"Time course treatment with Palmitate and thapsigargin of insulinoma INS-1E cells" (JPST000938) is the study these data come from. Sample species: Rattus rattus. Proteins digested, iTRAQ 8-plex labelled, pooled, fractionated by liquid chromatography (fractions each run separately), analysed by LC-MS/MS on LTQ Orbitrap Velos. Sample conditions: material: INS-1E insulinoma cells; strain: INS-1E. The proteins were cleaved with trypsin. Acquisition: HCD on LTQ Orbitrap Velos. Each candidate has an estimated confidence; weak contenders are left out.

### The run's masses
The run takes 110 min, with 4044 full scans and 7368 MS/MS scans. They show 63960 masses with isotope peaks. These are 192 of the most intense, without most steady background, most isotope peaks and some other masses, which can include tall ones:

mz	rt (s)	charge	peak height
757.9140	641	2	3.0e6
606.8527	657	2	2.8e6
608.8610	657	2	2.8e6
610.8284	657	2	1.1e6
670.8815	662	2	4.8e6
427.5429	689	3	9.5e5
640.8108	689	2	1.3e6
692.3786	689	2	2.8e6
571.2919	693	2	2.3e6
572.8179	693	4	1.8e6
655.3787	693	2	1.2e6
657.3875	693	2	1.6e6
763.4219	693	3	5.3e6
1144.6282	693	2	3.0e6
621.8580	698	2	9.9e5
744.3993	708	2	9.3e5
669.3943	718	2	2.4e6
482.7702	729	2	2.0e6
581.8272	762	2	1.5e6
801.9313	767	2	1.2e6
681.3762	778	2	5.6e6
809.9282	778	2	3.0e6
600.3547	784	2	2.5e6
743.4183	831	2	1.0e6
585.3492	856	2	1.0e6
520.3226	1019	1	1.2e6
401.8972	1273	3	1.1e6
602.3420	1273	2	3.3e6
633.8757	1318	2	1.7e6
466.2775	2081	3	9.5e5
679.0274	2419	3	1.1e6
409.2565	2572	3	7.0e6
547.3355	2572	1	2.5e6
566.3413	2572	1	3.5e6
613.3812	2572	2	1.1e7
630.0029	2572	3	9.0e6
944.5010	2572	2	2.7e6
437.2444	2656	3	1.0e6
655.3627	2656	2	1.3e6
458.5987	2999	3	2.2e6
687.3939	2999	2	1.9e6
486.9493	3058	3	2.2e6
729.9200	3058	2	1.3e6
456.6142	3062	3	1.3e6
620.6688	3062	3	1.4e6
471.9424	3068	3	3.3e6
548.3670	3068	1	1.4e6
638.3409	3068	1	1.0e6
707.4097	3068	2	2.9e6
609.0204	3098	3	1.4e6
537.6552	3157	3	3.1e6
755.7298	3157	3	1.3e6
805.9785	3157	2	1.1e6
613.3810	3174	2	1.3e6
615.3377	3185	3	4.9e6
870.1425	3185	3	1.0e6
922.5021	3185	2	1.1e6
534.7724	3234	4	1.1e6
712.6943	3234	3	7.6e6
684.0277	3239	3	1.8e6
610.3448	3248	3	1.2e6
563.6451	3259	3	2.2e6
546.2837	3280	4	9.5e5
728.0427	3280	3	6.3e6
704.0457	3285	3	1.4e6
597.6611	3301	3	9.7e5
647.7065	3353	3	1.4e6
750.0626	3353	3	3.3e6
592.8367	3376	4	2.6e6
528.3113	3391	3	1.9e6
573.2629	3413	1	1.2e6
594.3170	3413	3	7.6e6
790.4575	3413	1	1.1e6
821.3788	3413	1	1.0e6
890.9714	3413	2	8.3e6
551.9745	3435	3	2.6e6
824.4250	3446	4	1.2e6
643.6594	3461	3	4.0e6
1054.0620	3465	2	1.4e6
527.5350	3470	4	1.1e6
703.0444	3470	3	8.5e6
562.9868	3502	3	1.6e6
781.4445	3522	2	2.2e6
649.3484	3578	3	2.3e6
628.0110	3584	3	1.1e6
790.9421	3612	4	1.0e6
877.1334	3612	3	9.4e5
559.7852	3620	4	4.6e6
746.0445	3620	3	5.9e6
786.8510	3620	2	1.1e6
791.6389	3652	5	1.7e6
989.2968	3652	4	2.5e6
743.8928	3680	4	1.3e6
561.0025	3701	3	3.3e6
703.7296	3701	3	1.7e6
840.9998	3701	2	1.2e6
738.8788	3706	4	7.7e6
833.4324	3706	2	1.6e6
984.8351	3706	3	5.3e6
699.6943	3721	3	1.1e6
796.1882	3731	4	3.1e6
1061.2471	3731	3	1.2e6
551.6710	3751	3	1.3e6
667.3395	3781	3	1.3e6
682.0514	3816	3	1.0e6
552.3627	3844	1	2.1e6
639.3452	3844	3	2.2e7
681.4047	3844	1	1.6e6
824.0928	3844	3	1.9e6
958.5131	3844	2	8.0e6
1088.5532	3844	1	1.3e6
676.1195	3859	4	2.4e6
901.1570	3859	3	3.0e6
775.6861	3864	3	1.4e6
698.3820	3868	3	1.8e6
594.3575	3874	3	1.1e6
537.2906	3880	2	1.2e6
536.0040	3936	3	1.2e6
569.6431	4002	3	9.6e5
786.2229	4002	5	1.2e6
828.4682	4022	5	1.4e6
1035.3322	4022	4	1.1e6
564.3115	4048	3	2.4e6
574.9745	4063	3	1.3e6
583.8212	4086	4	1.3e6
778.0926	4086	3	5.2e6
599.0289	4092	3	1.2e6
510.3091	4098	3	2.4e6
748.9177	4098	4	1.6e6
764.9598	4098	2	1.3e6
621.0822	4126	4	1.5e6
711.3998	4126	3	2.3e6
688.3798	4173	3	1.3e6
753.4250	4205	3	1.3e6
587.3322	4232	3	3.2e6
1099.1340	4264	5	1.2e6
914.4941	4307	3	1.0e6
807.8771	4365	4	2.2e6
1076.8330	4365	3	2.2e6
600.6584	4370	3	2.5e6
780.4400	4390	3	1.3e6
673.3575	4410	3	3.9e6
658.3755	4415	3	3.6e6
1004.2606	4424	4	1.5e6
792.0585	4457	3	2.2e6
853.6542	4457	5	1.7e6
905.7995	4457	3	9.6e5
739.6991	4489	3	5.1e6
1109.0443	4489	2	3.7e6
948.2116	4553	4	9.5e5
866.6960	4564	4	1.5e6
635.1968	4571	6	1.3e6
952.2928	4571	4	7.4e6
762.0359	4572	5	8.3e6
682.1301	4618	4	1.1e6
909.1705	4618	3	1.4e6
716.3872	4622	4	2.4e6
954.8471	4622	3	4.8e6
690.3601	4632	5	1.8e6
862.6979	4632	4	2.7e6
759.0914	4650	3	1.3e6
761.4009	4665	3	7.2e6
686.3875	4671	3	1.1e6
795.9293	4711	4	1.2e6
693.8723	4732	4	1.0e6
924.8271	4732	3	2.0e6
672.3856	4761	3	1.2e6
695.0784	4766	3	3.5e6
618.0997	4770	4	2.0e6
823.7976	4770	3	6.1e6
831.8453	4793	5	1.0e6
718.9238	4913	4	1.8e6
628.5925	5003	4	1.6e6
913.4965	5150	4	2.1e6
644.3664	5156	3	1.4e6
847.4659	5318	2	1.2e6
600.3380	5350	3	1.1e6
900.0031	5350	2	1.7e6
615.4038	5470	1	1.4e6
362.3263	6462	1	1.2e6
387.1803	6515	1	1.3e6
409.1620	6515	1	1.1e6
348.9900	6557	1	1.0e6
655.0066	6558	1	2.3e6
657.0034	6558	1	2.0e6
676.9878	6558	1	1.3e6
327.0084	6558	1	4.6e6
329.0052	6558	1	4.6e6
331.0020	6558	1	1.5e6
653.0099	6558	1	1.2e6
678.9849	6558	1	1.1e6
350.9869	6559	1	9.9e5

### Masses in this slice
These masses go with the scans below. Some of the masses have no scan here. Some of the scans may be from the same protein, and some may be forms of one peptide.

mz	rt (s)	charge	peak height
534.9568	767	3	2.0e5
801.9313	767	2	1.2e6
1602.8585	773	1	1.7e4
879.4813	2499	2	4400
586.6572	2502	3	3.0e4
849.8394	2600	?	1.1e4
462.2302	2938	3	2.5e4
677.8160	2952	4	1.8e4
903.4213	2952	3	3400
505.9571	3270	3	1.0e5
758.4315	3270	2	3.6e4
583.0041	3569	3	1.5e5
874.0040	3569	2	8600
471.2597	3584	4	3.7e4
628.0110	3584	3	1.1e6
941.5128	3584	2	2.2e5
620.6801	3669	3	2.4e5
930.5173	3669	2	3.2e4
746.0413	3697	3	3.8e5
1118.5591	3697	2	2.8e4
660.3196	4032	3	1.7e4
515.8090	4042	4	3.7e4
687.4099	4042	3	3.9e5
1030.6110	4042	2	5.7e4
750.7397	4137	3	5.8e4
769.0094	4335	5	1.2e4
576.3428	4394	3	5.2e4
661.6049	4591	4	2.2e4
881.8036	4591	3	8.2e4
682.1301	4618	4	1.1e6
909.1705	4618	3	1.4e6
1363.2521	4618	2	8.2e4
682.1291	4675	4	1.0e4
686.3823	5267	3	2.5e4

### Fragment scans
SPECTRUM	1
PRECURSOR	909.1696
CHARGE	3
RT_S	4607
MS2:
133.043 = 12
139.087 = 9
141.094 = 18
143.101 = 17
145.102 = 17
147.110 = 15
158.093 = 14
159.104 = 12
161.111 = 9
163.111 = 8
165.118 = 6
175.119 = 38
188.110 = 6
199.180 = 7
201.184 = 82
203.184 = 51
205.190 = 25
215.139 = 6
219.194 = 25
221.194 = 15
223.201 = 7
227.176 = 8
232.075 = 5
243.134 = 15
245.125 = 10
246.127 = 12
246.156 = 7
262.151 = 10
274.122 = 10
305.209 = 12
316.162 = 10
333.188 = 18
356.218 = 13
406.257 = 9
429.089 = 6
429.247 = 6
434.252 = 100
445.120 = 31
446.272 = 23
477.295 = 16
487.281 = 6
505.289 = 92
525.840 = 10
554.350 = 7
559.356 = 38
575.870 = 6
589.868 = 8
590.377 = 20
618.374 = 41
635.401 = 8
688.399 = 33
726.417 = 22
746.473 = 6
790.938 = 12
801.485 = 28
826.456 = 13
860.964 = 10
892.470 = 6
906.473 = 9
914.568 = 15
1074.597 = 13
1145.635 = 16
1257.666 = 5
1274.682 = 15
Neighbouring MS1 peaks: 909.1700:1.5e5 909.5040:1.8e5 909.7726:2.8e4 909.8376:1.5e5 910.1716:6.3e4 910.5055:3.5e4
Fragment ions:
133.043,imm C(cam)
158.093,y_1-NH3
175.119,y_1
199.180,internal-LI-CO
215.139,internal-IE-CO
227.176,internal-LI
232.075,internal-AC(cam)
243.134,internal-IE
245.125,y_2-NH3
246.127,internal-C(cam)L-CO
262.151,y_2
274.122,internal-C(cam)L
305.209,cleaved tag
316.162,y_3-NH3
333.188,y_3
356.218,internal-LIE
406.257,a_1
429.247,y_4-NH3
434.252,b_1
446.272,y_4
477.295,a_2
487.281,b_2-H2O
505.289,b_2
525.840,b_4++
554.350,b_5++
559.356,y_5
589.868,b_6++
590.377,a_3
618.374,b_3
688.399,y_6
726.417,b_9++
790.938,b_10++
801.485,y_7
826.456,b_11++
906.473,b_12++
914.568,y_8
1074.597,y_9
1145.635,y_10
1257.666,y_11-NH3
1274.682,y_11
Proposed peptide: (itraq8)-EAIK(itraq8)GAGTDEAC(cam)LIEILASR
Assignment confidence: secure
Runners-up: none close
Source protein: Annexin (Anxa11, F7FLB7, Rattus norvegicus)

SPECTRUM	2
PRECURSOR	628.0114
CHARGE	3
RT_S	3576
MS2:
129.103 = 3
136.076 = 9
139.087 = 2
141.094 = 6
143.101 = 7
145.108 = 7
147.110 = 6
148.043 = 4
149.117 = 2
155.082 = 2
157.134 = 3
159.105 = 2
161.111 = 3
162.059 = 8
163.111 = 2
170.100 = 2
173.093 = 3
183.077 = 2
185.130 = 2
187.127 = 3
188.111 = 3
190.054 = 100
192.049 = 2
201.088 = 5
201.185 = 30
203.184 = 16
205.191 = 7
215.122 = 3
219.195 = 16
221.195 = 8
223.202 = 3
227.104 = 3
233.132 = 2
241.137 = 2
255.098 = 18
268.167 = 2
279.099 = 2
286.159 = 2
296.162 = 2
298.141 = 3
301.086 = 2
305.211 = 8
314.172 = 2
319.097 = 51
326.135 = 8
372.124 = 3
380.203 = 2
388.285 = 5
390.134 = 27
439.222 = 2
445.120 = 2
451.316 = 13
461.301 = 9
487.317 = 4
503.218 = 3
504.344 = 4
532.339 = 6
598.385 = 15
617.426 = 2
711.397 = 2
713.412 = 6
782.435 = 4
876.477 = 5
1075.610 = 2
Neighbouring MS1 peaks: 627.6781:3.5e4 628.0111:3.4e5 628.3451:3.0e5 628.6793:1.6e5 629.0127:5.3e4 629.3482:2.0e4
Fragment ions:
136.076,imm Y
157.134,internal-AI-CO
162.059,a_1
173.093,internal-EA-CO
183.077,internal-EA-H2O
185.130,internal-AI
190.054,b_1
201.088,internal-EA
255.098,b_2-CH4SO
279.099,internal-YD
296.162,internal-EAI-H2O
301.086,b_2-H2O
305.211,cleaved tag
314.172,internal-EAI
319.097,b_2
326.135,b_3-CH4SO
372.124,b_3-H2O
390.134,b_3
439.222,b_4-CH4SO
451.316,y_1
503.218,b_4
504.344,internal-AK(itraq8)
598.385,y_2
617.426,internal-IAK(itraq8)
711.397,internal-K(itraq8)YD
713.412,y_3
782.435,internal-AK(itraq8)YD
876.477,y_4
Proposed peptide: (ac)-M(ox)EAIAK(itraq8)YDFK(itraq8)
Assignment confidence: secure
Runners-up: none close
Source protein: Growth factor receptor-bound protein 2 (Grb2, P62994, Rattus norvegicus)

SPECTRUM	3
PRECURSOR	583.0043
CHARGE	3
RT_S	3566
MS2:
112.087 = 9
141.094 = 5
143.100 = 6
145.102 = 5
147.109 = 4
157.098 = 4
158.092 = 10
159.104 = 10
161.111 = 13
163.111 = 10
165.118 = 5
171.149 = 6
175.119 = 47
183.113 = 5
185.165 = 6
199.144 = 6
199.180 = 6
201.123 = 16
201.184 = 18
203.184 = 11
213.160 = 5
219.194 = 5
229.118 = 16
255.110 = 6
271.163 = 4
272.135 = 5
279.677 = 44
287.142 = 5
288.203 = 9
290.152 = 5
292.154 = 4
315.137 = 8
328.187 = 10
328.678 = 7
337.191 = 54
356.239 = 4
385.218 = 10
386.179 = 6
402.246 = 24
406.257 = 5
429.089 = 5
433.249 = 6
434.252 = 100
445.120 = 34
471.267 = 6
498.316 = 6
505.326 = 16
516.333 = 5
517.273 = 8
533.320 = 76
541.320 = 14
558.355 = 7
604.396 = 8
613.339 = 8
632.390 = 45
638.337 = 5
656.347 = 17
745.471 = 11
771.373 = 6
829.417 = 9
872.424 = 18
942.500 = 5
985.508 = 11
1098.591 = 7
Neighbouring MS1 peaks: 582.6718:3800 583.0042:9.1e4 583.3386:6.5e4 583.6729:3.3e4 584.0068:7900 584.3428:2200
Fragment ions:
112.087,imm R-NH3
158.092,y_1-NH3
171.149,internal-VV-CO
175.119,y_1
185.165,internal-VL-CO
199.144,internal-VV
213.160,internal-VL
271.163,y_4-NH3++
272.135,internal-DR
279.677,y_4++
288.203,y_2
328.187,y_5-H2O++
328.678,y_5-NH3++
337.191,y_5++
385.218,y_3-NH3
386.179,internal-DRN
402.246,y_3
406.257,a_1
434.252,b_1
505.326,a_2
533.320,b_2
541.320,y_4-NH3
558.355,y_4
604.396,a_3
632.390,b_3
656.347,y_5-NH3
745.471,b_4
771.373,y_6-NH3
872.424,y_7-NH3
985.508,y_8-NH3
1098.591,y_9-NH3
Proposed peptide: (itraq8)-EVVLLTDDRNLR
Assignment confidence: secure
Runners-up: none close
Source protein: Telomerase-binding protein EST1A (Smg6, A6HGP2, Rattus norvegicus)

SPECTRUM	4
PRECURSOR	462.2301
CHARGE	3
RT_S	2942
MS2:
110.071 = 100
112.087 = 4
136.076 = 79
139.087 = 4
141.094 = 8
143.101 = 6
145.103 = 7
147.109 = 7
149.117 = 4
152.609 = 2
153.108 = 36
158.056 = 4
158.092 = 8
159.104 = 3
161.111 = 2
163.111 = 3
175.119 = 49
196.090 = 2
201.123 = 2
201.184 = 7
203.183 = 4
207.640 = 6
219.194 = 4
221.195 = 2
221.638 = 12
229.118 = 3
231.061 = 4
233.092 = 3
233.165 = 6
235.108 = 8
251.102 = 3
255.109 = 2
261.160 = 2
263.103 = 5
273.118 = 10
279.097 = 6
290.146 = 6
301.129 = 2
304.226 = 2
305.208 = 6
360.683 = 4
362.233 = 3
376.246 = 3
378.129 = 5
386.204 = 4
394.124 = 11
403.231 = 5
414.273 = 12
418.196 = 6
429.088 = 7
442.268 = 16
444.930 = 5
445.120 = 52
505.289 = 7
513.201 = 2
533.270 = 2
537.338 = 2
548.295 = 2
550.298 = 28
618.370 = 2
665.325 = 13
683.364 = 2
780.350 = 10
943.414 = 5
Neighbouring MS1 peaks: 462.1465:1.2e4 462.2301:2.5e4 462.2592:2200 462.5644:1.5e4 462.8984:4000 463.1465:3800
Fragment ions:
110.071,imm H
112.087,imm R-NH3
136.076,imm Y
158.092,y_1-NH3
175.119,y_1
201.123,internal-LD-CO
221.638,b_1++
229.118,internal-LD
231.061,internal-DD
233.165,internal-FL-CO
235.108,internal-DF-CO
251.102,internal-YD-CO
261.160,internal-FL
263.103,internal-DF
273.118,y_2-NH3
279.097,internal-YD
290.146,y_2
305.208,cleaved tag
360.683,b_3++
378.129,internal-DDF
386.204,y_3-NH3
394.124,internal-YDD
403.231,y_3
414.273,a_1
418.196,b_4++
442.268,b_1
533.270,y_4-NH3
550.298,y_4
665.325,y_5
780.350,y_6
943.414,y_7
Proposed peptide: (itraq8)-HYDDFLDR
Assignment confidence: secure
Runners-up: none close
Source protein: DNA polymerase lambda (Poll, Q5RKI3, Rattus norvegicus)

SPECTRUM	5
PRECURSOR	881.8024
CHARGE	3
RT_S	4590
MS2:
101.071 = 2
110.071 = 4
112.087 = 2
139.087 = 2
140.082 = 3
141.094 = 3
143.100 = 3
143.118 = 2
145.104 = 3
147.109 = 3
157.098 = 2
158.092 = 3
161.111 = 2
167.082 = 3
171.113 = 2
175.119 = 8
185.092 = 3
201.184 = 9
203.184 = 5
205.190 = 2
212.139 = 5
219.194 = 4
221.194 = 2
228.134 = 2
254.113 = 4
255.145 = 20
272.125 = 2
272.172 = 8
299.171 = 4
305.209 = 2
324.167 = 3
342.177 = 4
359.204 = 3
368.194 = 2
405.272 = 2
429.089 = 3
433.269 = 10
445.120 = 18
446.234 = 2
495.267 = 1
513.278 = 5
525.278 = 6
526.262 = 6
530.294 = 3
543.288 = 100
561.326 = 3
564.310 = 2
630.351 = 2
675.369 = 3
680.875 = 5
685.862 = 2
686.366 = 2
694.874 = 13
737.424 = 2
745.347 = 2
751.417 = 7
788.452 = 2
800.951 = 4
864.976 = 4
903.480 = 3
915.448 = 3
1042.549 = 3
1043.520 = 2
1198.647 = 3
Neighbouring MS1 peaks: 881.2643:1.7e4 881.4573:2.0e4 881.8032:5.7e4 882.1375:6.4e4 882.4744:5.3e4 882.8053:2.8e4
Fragment ions:
101.071,imm Q
112.087,imm R-NH3
143.118,internal-AV-CO
157.098,internal-PS-CO
158.092,y_1-NH3
167.082,internal-PS-H2O
171.113,internal-AV
175.119,y_1
185.092,internal-PS
228.134,internal-NL
254.113,internal-PSS-H2O
255.145,y_2-NH3
272.125,internal-PSS
272.172,y_2
299.171,internal-VQA
305.209,cleaved tag
342.177,y_3-NH3
359.204,y_3
405.272,a_1
433.269,b_1
446.234,y_4
525.278,y_5-H2O
526.262,y_5-NH3
530.294,b_6++
543.288,y_5
561.326,b_2
630.351,b_8++
675.369,b_3
685.862,b_9-H2O++
686.366,b_9-NH3++
694.874,b_9++
745.347,y_7
751.417,b_10++
788.452,b_4
800.951,b_11++
864.976,b_12++
903.480,b_5
915.448,y_9
1042.549,b_6-NH3
1043.520,y_10
Proposed peptide: (itraq8)-QQNLDRLSELVQAVSDPSSPR
Assignment confidence: secure
Runners-up: none close
Source protein: Tripeptidyl-peptidase 1 (Tpp1, Q9EQV6, Rattus norvegicus)

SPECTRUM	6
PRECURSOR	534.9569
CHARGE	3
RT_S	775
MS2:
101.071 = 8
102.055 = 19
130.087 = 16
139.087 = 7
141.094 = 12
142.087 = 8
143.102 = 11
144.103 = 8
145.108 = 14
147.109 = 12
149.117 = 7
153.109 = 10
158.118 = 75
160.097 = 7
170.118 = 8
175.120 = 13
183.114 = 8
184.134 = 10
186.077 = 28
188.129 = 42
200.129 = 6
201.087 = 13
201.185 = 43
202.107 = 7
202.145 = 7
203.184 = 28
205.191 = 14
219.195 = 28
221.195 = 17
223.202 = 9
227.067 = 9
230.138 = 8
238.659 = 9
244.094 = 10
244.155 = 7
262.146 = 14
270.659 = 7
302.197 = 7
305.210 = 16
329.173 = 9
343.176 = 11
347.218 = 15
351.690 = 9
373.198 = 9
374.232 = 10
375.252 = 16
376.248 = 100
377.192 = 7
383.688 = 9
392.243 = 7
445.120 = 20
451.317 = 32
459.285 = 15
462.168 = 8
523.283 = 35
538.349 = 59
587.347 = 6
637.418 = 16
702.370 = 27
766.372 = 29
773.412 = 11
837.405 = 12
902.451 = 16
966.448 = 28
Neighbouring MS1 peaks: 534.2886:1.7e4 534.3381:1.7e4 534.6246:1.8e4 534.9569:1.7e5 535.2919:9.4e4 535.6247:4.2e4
Fragment ions:
101.071,imm Q
102.055,imm E
305.210,cleaved tag
376.248,b_1
451.317,y_1
459.285,b_2-CH4SO
462.168,internal-M(ox)QDA
523.283,b_2
538.349,y_2
587.347,b_3-CH4SO
637.418,y_3
702.370,b_4-CH4SO
766.372,b_4
773.412,b_5-CH4SO
837.405,b_5
902.451,b_6-CH4SO
966.448,b_6
Proposed peptide: (itraq8)-AM(ox)QDAEVSK(itraq8)
Assignment confidence: secure
Runners-up: none close
Source protein: Stress-70 protein, mitochondrial (Hspa9, P48721, Rattus norvegicus)

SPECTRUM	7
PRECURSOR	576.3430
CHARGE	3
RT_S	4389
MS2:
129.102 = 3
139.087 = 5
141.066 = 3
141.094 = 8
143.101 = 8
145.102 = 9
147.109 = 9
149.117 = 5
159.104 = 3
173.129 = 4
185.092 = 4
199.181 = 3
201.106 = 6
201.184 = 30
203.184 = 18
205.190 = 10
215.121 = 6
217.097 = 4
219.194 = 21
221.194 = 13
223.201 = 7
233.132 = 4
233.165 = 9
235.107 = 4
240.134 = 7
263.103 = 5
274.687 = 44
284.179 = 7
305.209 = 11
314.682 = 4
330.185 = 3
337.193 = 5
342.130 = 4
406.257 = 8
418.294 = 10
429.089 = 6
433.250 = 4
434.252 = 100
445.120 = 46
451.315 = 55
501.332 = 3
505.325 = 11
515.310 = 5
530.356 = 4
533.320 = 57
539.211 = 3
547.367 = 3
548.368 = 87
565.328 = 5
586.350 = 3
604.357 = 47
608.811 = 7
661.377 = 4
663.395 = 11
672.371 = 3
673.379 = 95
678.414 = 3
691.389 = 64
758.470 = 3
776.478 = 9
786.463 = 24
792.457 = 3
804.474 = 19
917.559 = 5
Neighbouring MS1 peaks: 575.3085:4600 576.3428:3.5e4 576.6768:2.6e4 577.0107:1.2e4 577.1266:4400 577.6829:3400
Fragment ions:
235.107,internal-FD-CO
263.103,internal-FD
274.687,y_2++
305.209,cleaved tag
406.257,a_1
434.252,b_1
451.315,y_1
505.325,a_2
515.310,b_2-H2O
530.356,y_2-H2O
533.320,b_2
548.368,y_2
586.350,b_3-H2O
604.357,b_3
663.395,y_3
673.379,b_4-H2O
691.389,b_4
776.478,a_5
786.463,b_5-H2O
792.457,y_4-H2O
804.474,b_5
917.559,b_6
Proposed peptide: (itraq8)-EVASLLFDPK(itraq8)
Assignment confidence: secure
Runners-up: none close
Source protein: HEAT repeat-containing protein 1 (Heatr1, M0R3U0, Rattus norvegicus)

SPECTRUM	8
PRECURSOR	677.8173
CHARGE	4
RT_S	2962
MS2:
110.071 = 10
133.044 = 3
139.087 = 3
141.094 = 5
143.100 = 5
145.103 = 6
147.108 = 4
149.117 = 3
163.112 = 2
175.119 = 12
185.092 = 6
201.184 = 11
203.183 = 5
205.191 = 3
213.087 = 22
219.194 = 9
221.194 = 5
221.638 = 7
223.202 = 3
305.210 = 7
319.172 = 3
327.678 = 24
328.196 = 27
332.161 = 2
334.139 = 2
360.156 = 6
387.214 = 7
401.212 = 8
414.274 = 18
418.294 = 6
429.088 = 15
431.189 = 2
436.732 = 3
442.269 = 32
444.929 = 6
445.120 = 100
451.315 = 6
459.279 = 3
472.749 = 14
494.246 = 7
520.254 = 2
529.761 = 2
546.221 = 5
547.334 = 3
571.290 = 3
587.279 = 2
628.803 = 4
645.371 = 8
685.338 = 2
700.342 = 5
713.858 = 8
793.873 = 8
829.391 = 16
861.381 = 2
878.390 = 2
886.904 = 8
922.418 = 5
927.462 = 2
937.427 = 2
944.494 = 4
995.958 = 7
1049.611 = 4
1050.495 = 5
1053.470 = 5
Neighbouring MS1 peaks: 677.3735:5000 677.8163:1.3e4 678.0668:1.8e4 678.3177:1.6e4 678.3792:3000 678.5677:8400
Fragment ions:
110.071,imm H
133.044,imm C(cam)
175.119,y_1
221.638,b_1++
305.210,cleaved tag
327.678,b_3++
334.139,internal-DFA
360.156,internal-PDF
401.212,b_4++
414.274,a_1
431.189,internal-PDFA
436.732,b_5++
442.269,b_1
459.279,y_3
472.749,y_7++
494.246,b_6++
529.761,b_7++
546.221,internal-PDFAD
571.290,y_4-NH3
587.279,y_9++
700.342,y_5-NH3
829.391,y_14-CH4SO++
861.381,y_14++
927.462,y_7-NH3
944.494,y_7
Proposed peptide: (itraq8)-HPDFADAC(cam)GLM(ox)NN(deam)NIEEQRR
Assignment confidence: probable
Runners-up: none close
Source protein: Dynamin-1-like protein (Dnm1l, O35303, Rattus norvegicus)

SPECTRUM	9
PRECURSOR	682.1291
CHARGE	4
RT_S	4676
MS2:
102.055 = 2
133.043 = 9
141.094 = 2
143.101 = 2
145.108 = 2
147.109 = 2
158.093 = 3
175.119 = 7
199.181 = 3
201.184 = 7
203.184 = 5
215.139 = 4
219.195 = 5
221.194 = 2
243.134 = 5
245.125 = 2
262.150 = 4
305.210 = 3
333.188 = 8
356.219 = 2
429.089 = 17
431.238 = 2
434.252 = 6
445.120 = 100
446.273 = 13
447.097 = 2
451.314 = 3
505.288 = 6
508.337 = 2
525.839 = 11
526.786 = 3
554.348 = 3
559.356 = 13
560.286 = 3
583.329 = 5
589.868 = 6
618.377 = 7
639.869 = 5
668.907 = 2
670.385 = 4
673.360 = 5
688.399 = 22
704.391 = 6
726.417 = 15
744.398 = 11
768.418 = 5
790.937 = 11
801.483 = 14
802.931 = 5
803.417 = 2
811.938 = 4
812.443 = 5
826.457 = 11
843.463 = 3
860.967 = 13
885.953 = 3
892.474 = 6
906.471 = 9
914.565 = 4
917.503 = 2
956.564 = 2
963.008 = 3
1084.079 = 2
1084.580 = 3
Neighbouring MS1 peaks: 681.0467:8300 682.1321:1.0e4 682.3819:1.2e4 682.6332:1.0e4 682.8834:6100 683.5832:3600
Same neutral mass as scan 1, in a different charge state. The peaks in common include scan 1's y_1, y_2, y_3, y_4, y_5, y_6, y_7 and y_8.
Fragment ions:
102.055,imm E
133.043,imm C(cam)
158.093,y_1-NH3
175.119,y_1
215.139,internal-IE-CO
243.134,internal-IE
245.125,y_2-NH3
262.150,y_2
305.210,cleaved tag
333.188,y_3
356.219,internal-LIE
434.252,b_1
446.273,y_4
505.288,b_2
525.839,b_4++
554.348,b_5++
559.356,y_5
589.868,b_6++
618.377,b_3
668.907,b_8++
670.385,y_6-H2O
688.399,y_6
726.417,b_9++
790.937,b_10++
801.483,y_7
826.457,b_11++
906.471,b_12++
914.565,y_8
963.008,b_13++
1084.079,b_15++
1084.580,b_15++ isotope
Proposed peptide: (itraq8)-EAIK(itraq8)GAGTDEAC(cam)LIEILASR
Assignment confidence: secure
Runners-up: none close
Source protein: Annexin (Anxa11, F7FLB7, Rattus norvegicus)

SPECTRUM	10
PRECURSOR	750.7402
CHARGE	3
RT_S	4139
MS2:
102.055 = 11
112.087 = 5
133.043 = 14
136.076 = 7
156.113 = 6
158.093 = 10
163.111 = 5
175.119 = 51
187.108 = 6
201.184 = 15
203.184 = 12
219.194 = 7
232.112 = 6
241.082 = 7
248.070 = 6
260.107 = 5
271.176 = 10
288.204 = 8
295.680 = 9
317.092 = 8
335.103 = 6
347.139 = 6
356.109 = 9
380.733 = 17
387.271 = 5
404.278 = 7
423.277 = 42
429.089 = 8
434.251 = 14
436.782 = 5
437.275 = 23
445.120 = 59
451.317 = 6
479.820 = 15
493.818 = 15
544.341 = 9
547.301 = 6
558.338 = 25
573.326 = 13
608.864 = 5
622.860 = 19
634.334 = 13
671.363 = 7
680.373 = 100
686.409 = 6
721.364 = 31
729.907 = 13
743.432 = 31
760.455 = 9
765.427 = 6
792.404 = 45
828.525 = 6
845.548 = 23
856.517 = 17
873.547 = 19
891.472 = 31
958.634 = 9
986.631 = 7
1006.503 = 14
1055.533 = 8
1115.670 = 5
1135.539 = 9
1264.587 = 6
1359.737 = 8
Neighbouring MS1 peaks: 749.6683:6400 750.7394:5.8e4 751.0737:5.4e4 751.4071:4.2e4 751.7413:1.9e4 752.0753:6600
Fragment ions:
102.055,imm E
112.087,imm R-NH3
133.043,imm C(cam)
158.093,y_1-NH3
175.119,y_1
232.112,internal-C(cam)V-CO
248.070,internal-SC(cam)
260.107,internal-C(cam)V
271.176,y_2-NH3
288.204,y_2
295.680,b_2++
317.092,internal-SSC(cam)-H2O
335.103,internal-SSC(cam)
347.139,internal-SC(cam)V
380.733,b_4++
387.271,y_3
434.251,b_1
437.275,b_5++
493.818,b_6++
547.301,y_4
558.338,b_7++
573.326,b_2-NH3
622.860,b_8++
634.334,y_5
671.363,b_9-H2O++
680.373,b_9++
686.409,b_3-NH3
721.364,y_6
729.907,b_10++
743.432,b_4-NH3
760.455,b_4
765.427,b_11++
792.404,y_7
845.548,a_5
856.517,b_5-NH3
873.547,b_5
891.472,y_8
958.634,a_6
986.631,b_6
1006.503,y_9
1115.670,b_7
1135.539,y_10
1264.587,y_11
1359.737,b_9
Proposed peptide: (itraq8)-ERLGLIEEDVASSC(cam)VLR
Assignment confidence: secure
Runners-up: none close
Source protein: Serine/arginine repetitive matrix 2 (Srrm2, A0A8I6A2Y2, Rattus norvegicus)

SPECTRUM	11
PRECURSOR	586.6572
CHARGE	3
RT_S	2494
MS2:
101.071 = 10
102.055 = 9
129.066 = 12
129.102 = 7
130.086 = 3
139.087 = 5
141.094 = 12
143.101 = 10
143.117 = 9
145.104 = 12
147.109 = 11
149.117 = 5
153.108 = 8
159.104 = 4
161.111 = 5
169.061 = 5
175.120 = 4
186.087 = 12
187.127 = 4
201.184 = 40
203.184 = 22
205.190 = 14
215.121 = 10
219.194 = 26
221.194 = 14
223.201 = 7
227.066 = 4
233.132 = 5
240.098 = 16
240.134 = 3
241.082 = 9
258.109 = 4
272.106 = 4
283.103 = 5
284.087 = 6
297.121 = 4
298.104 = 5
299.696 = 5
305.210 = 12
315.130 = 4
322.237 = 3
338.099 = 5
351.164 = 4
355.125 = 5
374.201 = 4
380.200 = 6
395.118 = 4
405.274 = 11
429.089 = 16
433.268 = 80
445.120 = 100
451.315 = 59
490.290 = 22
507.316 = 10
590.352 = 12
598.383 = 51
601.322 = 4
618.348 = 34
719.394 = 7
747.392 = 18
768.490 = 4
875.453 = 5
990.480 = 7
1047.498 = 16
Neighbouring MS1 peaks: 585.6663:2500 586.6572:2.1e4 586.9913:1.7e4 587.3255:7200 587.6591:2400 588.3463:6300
Fragment ions:
101.071,imm Q
102.055,imm E
297.121,internal-GQE-H2O
299.696,y_2++
305.210,cleaved tag
315.130,internal-GQE
405.274,a_1
433.268,b_1
451.315,y_1
490.290,b_2
590.352,a_3
598.383,y_2
601.322,b_3-NH3
618.348,b_3
719.394,a_4
747.392,b_4
768.490,y_4
875.453,b_5
990.480,b_6
1047.498,b_7
Proposed peptide: (itraq8)-QGQEQDGIFK(itraq8)
Assignment confidence: secure
Runners-up: none close
Source protein: NBAS subunit of NRZ tethering complex (Nbas, F1M0U5, Rattus norvegicus)

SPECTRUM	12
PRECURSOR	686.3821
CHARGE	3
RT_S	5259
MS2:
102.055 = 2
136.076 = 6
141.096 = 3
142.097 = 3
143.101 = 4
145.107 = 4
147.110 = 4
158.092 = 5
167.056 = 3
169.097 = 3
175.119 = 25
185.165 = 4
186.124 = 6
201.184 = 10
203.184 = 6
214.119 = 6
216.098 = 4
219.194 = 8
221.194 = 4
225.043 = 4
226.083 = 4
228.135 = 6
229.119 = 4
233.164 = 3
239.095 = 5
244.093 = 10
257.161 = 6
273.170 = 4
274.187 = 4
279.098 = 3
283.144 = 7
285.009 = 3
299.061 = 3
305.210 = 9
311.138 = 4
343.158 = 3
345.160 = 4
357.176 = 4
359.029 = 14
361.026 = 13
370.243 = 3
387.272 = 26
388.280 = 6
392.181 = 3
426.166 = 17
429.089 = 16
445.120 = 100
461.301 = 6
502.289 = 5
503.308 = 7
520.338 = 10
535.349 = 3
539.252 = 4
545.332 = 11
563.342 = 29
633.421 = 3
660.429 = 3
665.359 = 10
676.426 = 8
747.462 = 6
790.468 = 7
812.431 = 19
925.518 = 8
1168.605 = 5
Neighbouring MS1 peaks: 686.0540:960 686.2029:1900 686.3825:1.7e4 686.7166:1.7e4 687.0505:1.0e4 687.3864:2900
Fragment ions: nothing assigned
Proposed peptide: no confident match

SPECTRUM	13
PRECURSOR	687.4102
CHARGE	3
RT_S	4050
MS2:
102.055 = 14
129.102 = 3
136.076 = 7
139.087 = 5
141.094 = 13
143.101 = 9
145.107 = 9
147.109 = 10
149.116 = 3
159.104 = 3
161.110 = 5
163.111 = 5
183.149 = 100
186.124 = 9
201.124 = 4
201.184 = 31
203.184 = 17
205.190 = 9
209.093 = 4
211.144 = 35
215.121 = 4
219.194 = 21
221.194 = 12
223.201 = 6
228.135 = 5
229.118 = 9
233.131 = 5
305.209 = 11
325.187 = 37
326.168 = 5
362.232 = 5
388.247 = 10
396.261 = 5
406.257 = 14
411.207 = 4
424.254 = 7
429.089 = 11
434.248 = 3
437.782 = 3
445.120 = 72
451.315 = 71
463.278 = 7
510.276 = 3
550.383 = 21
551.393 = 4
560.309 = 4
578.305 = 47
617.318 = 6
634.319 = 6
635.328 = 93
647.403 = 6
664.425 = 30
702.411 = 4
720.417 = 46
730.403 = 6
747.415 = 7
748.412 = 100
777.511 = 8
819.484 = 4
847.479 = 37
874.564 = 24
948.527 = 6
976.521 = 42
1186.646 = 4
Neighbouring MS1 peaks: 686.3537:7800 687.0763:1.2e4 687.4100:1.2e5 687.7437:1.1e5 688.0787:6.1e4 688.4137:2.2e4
Fragment ions:
102.055,imm E
183.149,internal-PI-CO
201.124,internal-VE-CO
211.144,internal-PI
228.135,internal-LN
229.118,internal-VE
305.209,cleaved tag
325.187,internal-PLN
326.168,internal-VEP
406.257,b_1
424.254,internal-PLNV
437.782,y_5++
451.315,y_1
463.278,b_2
550.383,y_2
551.393,y_2 isotope
578.305,b_3
617.318,b_4-H2O
635.328,b_4
647.403,y_3-NH3
664.425,y_3
720.417,a_5
730.403,b_5-H2O
748.412,b_5
777.511,y_4
819.484,a_6
847.479,b_6
874.564,y_5
948.527,a_7
976.521,b_7
1186.646,b_9
Proposed peptide: (itraq8)-TGDGIVEPIPLNVK(itraq8)
Assignment confidence: secure
Runners-up: none close
Source protein: G patch domain-containing protein 11 (Gpatch11, F1LV52, Rattus norvegicus)

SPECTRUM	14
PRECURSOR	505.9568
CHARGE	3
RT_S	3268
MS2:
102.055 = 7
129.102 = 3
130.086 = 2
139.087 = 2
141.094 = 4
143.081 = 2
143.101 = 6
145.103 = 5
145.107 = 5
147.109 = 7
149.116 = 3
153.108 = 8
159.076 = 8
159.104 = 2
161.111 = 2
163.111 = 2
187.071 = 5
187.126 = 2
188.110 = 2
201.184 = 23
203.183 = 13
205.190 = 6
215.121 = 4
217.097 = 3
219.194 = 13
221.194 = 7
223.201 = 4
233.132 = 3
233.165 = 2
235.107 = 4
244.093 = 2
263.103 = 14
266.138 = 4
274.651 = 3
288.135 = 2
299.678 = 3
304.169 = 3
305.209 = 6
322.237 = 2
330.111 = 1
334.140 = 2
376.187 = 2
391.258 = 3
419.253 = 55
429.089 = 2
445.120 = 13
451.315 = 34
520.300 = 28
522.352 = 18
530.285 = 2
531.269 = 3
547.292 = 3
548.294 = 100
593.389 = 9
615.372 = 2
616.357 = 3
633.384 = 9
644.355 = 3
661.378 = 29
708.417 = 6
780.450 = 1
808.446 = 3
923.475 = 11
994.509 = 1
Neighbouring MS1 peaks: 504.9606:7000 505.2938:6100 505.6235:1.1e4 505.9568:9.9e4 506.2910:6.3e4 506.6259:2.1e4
Fragment ions:
102.055,imm E
143.081,internal-AA
159.076,internal-DA-CO
187.071,internal-DA
235.107,internal-FD-CO
263.103,internal-FD
305.209,cleaved tag
334.140,internal-FDA
376.187,internal-LFD
391.258,a_1
419.253,b_1
451.315,y_1
520.300,a_2
522.352,y_2
530.285,b_2-H2O
531.269,b_2-NH3
548.294,b_2
593.389,y_3
633.384,a_3
644.355,b_3-NH3
661.378,b_3
708.417,y_4
780.450,a_4
808.446,b_4
923.475,b_5
994.509,b_6
Proposed peptide: (itraq8)-NELFDAAK(itraq8)
Assignment confidence: secure
Runners-up: none close
Source protein: ATP-dependent RNA helicase DHX30 (Dhx30, Q5BJS0, Rattus norvegicus)

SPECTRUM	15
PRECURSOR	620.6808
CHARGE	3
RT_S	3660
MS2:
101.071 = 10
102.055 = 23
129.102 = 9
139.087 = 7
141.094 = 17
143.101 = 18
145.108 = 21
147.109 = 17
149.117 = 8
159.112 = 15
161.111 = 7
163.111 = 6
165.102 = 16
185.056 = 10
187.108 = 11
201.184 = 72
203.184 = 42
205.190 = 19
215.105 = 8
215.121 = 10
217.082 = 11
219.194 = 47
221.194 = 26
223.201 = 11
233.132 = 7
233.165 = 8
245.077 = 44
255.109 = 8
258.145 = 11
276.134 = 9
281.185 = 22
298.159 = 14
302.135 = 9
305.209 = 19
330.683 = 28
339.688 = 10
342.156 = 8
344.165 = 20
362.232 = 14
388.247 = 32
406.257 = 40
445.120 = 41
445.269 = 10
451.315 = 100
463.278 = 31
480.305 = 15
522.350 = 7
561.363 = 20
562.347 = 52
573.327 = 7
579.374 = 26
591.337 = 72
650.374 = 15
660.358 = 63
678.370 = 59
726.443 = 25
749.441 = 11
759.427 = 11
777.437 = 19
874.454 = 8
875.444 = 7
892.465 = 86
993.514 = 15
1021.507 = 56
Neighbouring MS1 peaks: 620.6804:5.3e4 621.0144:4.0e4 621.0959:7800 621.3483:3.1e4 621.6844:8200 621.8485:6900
Fragment ions:
101.071,imm Q
102.055,imm E
159.112,internal-SV-CO
187.108,internal-SV
215.105,internal-VD
217.082,internal-DE-CO
245.077,internal-DE
276.134,internal-FQ
302.135,internal-SVD
305.209,cleaved tag
406.257,b_1
445.269,b_2-H2O
451.315,y_1
463.278,b_2
561.363,y_2-H2O
562.347,y_2-NH3
573.327,b_3-H2O
579.374,y_2
591.337,b_3
650.374,a_4
660.358,b_4-H2O
678.370,b_4
726.443,y_3
749.441,a_5
759.427,b_5-H2O
777.437,b_5
874.454,b_6-H2O
875.444,b_6-NH3
892.465,b_6
993.514,a_7
1021.507,b_7
Proposed peptide: (itraq8)-TGQSVDELFQK(itraq8)
Assignment confidence: secure
Runners-up: none close
Source protein: RAB24, member RAS oncogene family (Rab24, A0A096MKB0, Rattus norvegicus)

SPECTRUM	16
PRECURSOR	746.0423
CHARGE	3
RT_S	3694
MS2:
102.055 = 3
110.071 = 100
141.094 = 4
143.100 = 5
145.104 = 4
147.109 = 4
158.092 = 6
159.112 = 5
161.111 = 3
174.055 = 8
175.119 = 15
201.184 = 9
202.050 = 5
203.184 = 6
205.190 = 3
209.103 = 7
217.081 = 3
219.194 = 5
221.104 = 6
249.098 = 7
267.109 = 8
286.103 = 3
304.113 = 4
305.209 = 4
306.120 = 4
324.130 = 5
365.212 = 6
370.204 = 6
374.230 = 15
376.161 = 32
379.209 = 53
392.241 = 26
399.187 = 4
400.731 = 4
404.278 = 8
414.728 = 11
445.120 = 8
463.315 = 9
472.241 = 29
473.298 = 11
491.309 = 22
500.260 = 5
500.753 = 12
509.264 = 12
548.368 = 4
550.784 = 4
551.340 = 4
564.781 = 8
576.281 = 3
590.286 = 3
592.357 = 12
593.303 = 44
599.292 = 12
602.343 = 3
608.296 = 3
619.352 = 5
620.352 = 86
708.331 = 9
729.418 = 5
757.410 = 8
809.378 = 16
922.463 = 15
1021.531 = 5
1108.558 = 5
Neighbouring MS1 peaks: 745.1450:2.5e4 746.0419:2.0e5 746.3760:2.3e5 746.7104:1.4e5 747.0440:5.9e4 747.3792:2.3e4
Fragment ions:
102.055,imm E
110.071,imm H
158.092,y_1-NH3
175.119,y_1
209.103,internal-HA
217.081,internal-TD
249.098,internal-EH-H2O
267.109,internal-EH
286.103,internal-TDS-H2O
304.113,internal-TDS
305.209,cleaved tag
324.130,internal-HAD
370.204,b_4-H2O++
376.161,y_2-NH3
379.209,b_4++
392.241,b_1
414.728,b_5++
463.315,a_2
472.241,b_6++
473.298,b_2-H2O
491.309,b_2
500.753,b_7++
564.781,b_8++
576.281,y_4-NH3
592.357,a_3
593.303,y_4
599.292,b_9-H2O++
602.343,b_3-H2O
608.296,b_9++
620.352,b_3
708.331,y_5
729.418,a_4
757.410,b_4
809.378,y_6
922.463,y_7
1021.531,y_8
1108.558,y_9
Proposed peptide: (itraq8)-SVEHADGQSVLTDSLW(diox)R
Assignment confidence: probable
Runners-up: none close
Source protein: Sorting nexin-4 (Snx4, A0A8I6AAD8, Rattus norvegicus)

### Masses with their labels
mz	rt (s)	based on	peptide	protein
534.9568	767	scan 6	(itraq8)-AM(ox)QDAEVSK(itraq8)	Hspa9
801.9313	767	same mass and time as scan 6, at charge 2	(itraq8)-AM(ox)QDAEVSK(itraq8)	Hspa9
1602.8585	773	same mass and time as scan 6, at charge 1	(itraq8)-AM(ox)QDAEVSK(itraq8)	Hspa9
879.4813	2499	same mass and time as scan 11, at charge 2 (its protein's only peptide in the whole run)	(itraq8)-QGQEQDGIFK(itraq8)	Nbas (rests on one peptide)
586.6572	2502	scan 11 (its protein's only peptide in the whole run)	(itraq8)-QGQEQDGIFK(itraq8)	Nbas (rests on one peptide)
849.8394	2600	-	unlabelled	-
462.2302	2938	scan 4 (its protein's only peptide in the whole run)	(itraq8)-HYDDFLDR	Poll (rests on one peptide)
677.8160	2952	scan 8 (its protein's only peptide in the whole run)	(itraq8)-HPDFADAC(cam)GLM(ox)NN(deam)NIEEQRR	Dnm1l (rests on one peptide)
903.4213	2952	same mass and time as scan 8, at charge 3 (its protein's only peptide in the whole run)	(itraq8)-HPDFADAC(cam)GLM(ox)NN(deam)NIEEQRR	Dnm1l (rests on one peptide)
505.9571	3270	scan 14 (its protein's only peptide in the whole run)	(itraq8)-NELFDAAK(itraq8)	Dhx30 (rests on one peptide)
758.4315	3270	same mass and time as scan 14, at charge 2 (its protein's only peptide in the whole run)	(itraq8)-NELFDAAK(itraq8)	Dhx30 (rests on one peptide)
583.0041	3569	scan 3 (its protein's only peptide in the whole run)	(itraq8)-EVVLLTDDRNLR	Smg6 (rests on one peptide)
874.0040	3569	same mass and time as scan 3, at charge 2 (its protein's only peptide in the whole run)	(itraq8)-EVVLLTDDRNLR	Smg6 (rests on one peptide)
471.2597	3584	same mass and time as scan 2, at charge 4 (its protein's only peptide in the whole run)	(ac)-M(ox)EAIAK(itraq8)YDFK(itraq8)	Grb2 (rests on one peptide)
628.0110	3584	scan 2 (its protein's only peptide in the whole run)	(ac)-M(ox)EAIAK(itraq8)YDFK(itraq8)	Grb2 (rests on one peptide)
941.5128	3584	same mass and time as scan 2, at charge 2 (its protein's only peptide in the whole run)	(ac)-M(ox)EAIAK(itraq8)YDFK(itraq8)	Grb2 (rests on one peptide)
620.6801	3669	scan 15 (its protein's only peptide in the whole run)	(itraq8)-TGQSVDELFQK(itraq8)	Rab24 (rests on one peptide)
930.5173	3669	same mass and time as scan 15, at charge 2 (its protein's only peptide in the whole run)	(itraq8)-TGQSVDELFQK(itraq8)	Rab24 (rests on one peptide)
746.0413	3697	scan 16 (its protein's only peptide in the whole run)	(itraq8)-SVEHADGQSVLTDSLW(diox)R	Snx4 (rests on one peptide)
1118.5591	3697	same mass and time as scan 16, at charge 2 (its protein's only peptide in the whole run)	(itraq8)-SVEHADGQSVLTDSLW(diox)R	Snx4 (rests on one peptide)
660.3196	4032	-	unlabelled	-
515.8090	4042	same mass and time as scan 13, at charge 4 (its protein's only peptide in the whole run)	(itraq8)-TGDGIVEPIPLNVK(itraq8)	Gpatch11 (rests on one peptide)
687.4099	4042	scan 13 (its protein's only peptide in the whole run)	(itraq8)-TGDGIVEPIPLNVK(itraq8)	Gpatch11 (rests on one peptide)
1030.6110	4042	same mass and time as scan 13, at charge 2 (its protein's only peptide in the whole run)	(itraq8)-TGDGIVEPIPLNVK(itraq8)	Gpatch11 (rests on one peptide)
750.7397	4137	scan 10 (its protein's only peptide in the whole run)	(itraq8)-ERLGLIEEDVASSC(cam)VLR	Srrm2 (rests on one peptide)
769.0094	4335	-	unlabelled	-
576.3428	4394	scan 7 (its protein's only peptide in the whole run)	(itraq8)-EVASLLFDPK(itraq8)	Heatr1 (rests on one peptide)
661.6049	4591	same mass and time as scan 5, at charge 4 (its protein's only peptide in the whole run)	(itraq8)-QQNLDRLSELVQAVSDPSSPR	Tpp1 (rests on one peptide)
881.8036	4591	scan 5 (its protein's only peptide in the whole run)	(itraq8)-QQNLDRLSELVQAVSDPSSPR	Tpp1 (rests on one peptide)
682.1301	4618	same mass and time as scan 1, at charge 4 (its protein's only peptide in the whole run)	(itraq8)-EAIK(itraq8)GAGTDEAC(cam)LIEILASR	Anxa11 (rests on one peptide)
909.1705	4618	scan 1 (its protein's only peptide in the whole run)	(itraq8)-EAIK(itraq8)GAGTDEAC(cam)LIEILASR	Anxa11 (rests on one peptide)
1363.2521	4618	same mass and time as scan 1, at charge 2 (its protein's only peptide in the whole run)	(itraq8)-EAIK(itraq8)GAGTDEAC(cam)LIEILASR	Anxa11 (rests on one peptide)
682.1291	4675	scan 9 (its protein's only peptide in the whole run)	(itraq8)-EAIK(itraq8)GAGTDEAC(cam)LIEILASR	Anxa11 (rests on one peptide)
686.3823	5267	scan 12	unlabelled	-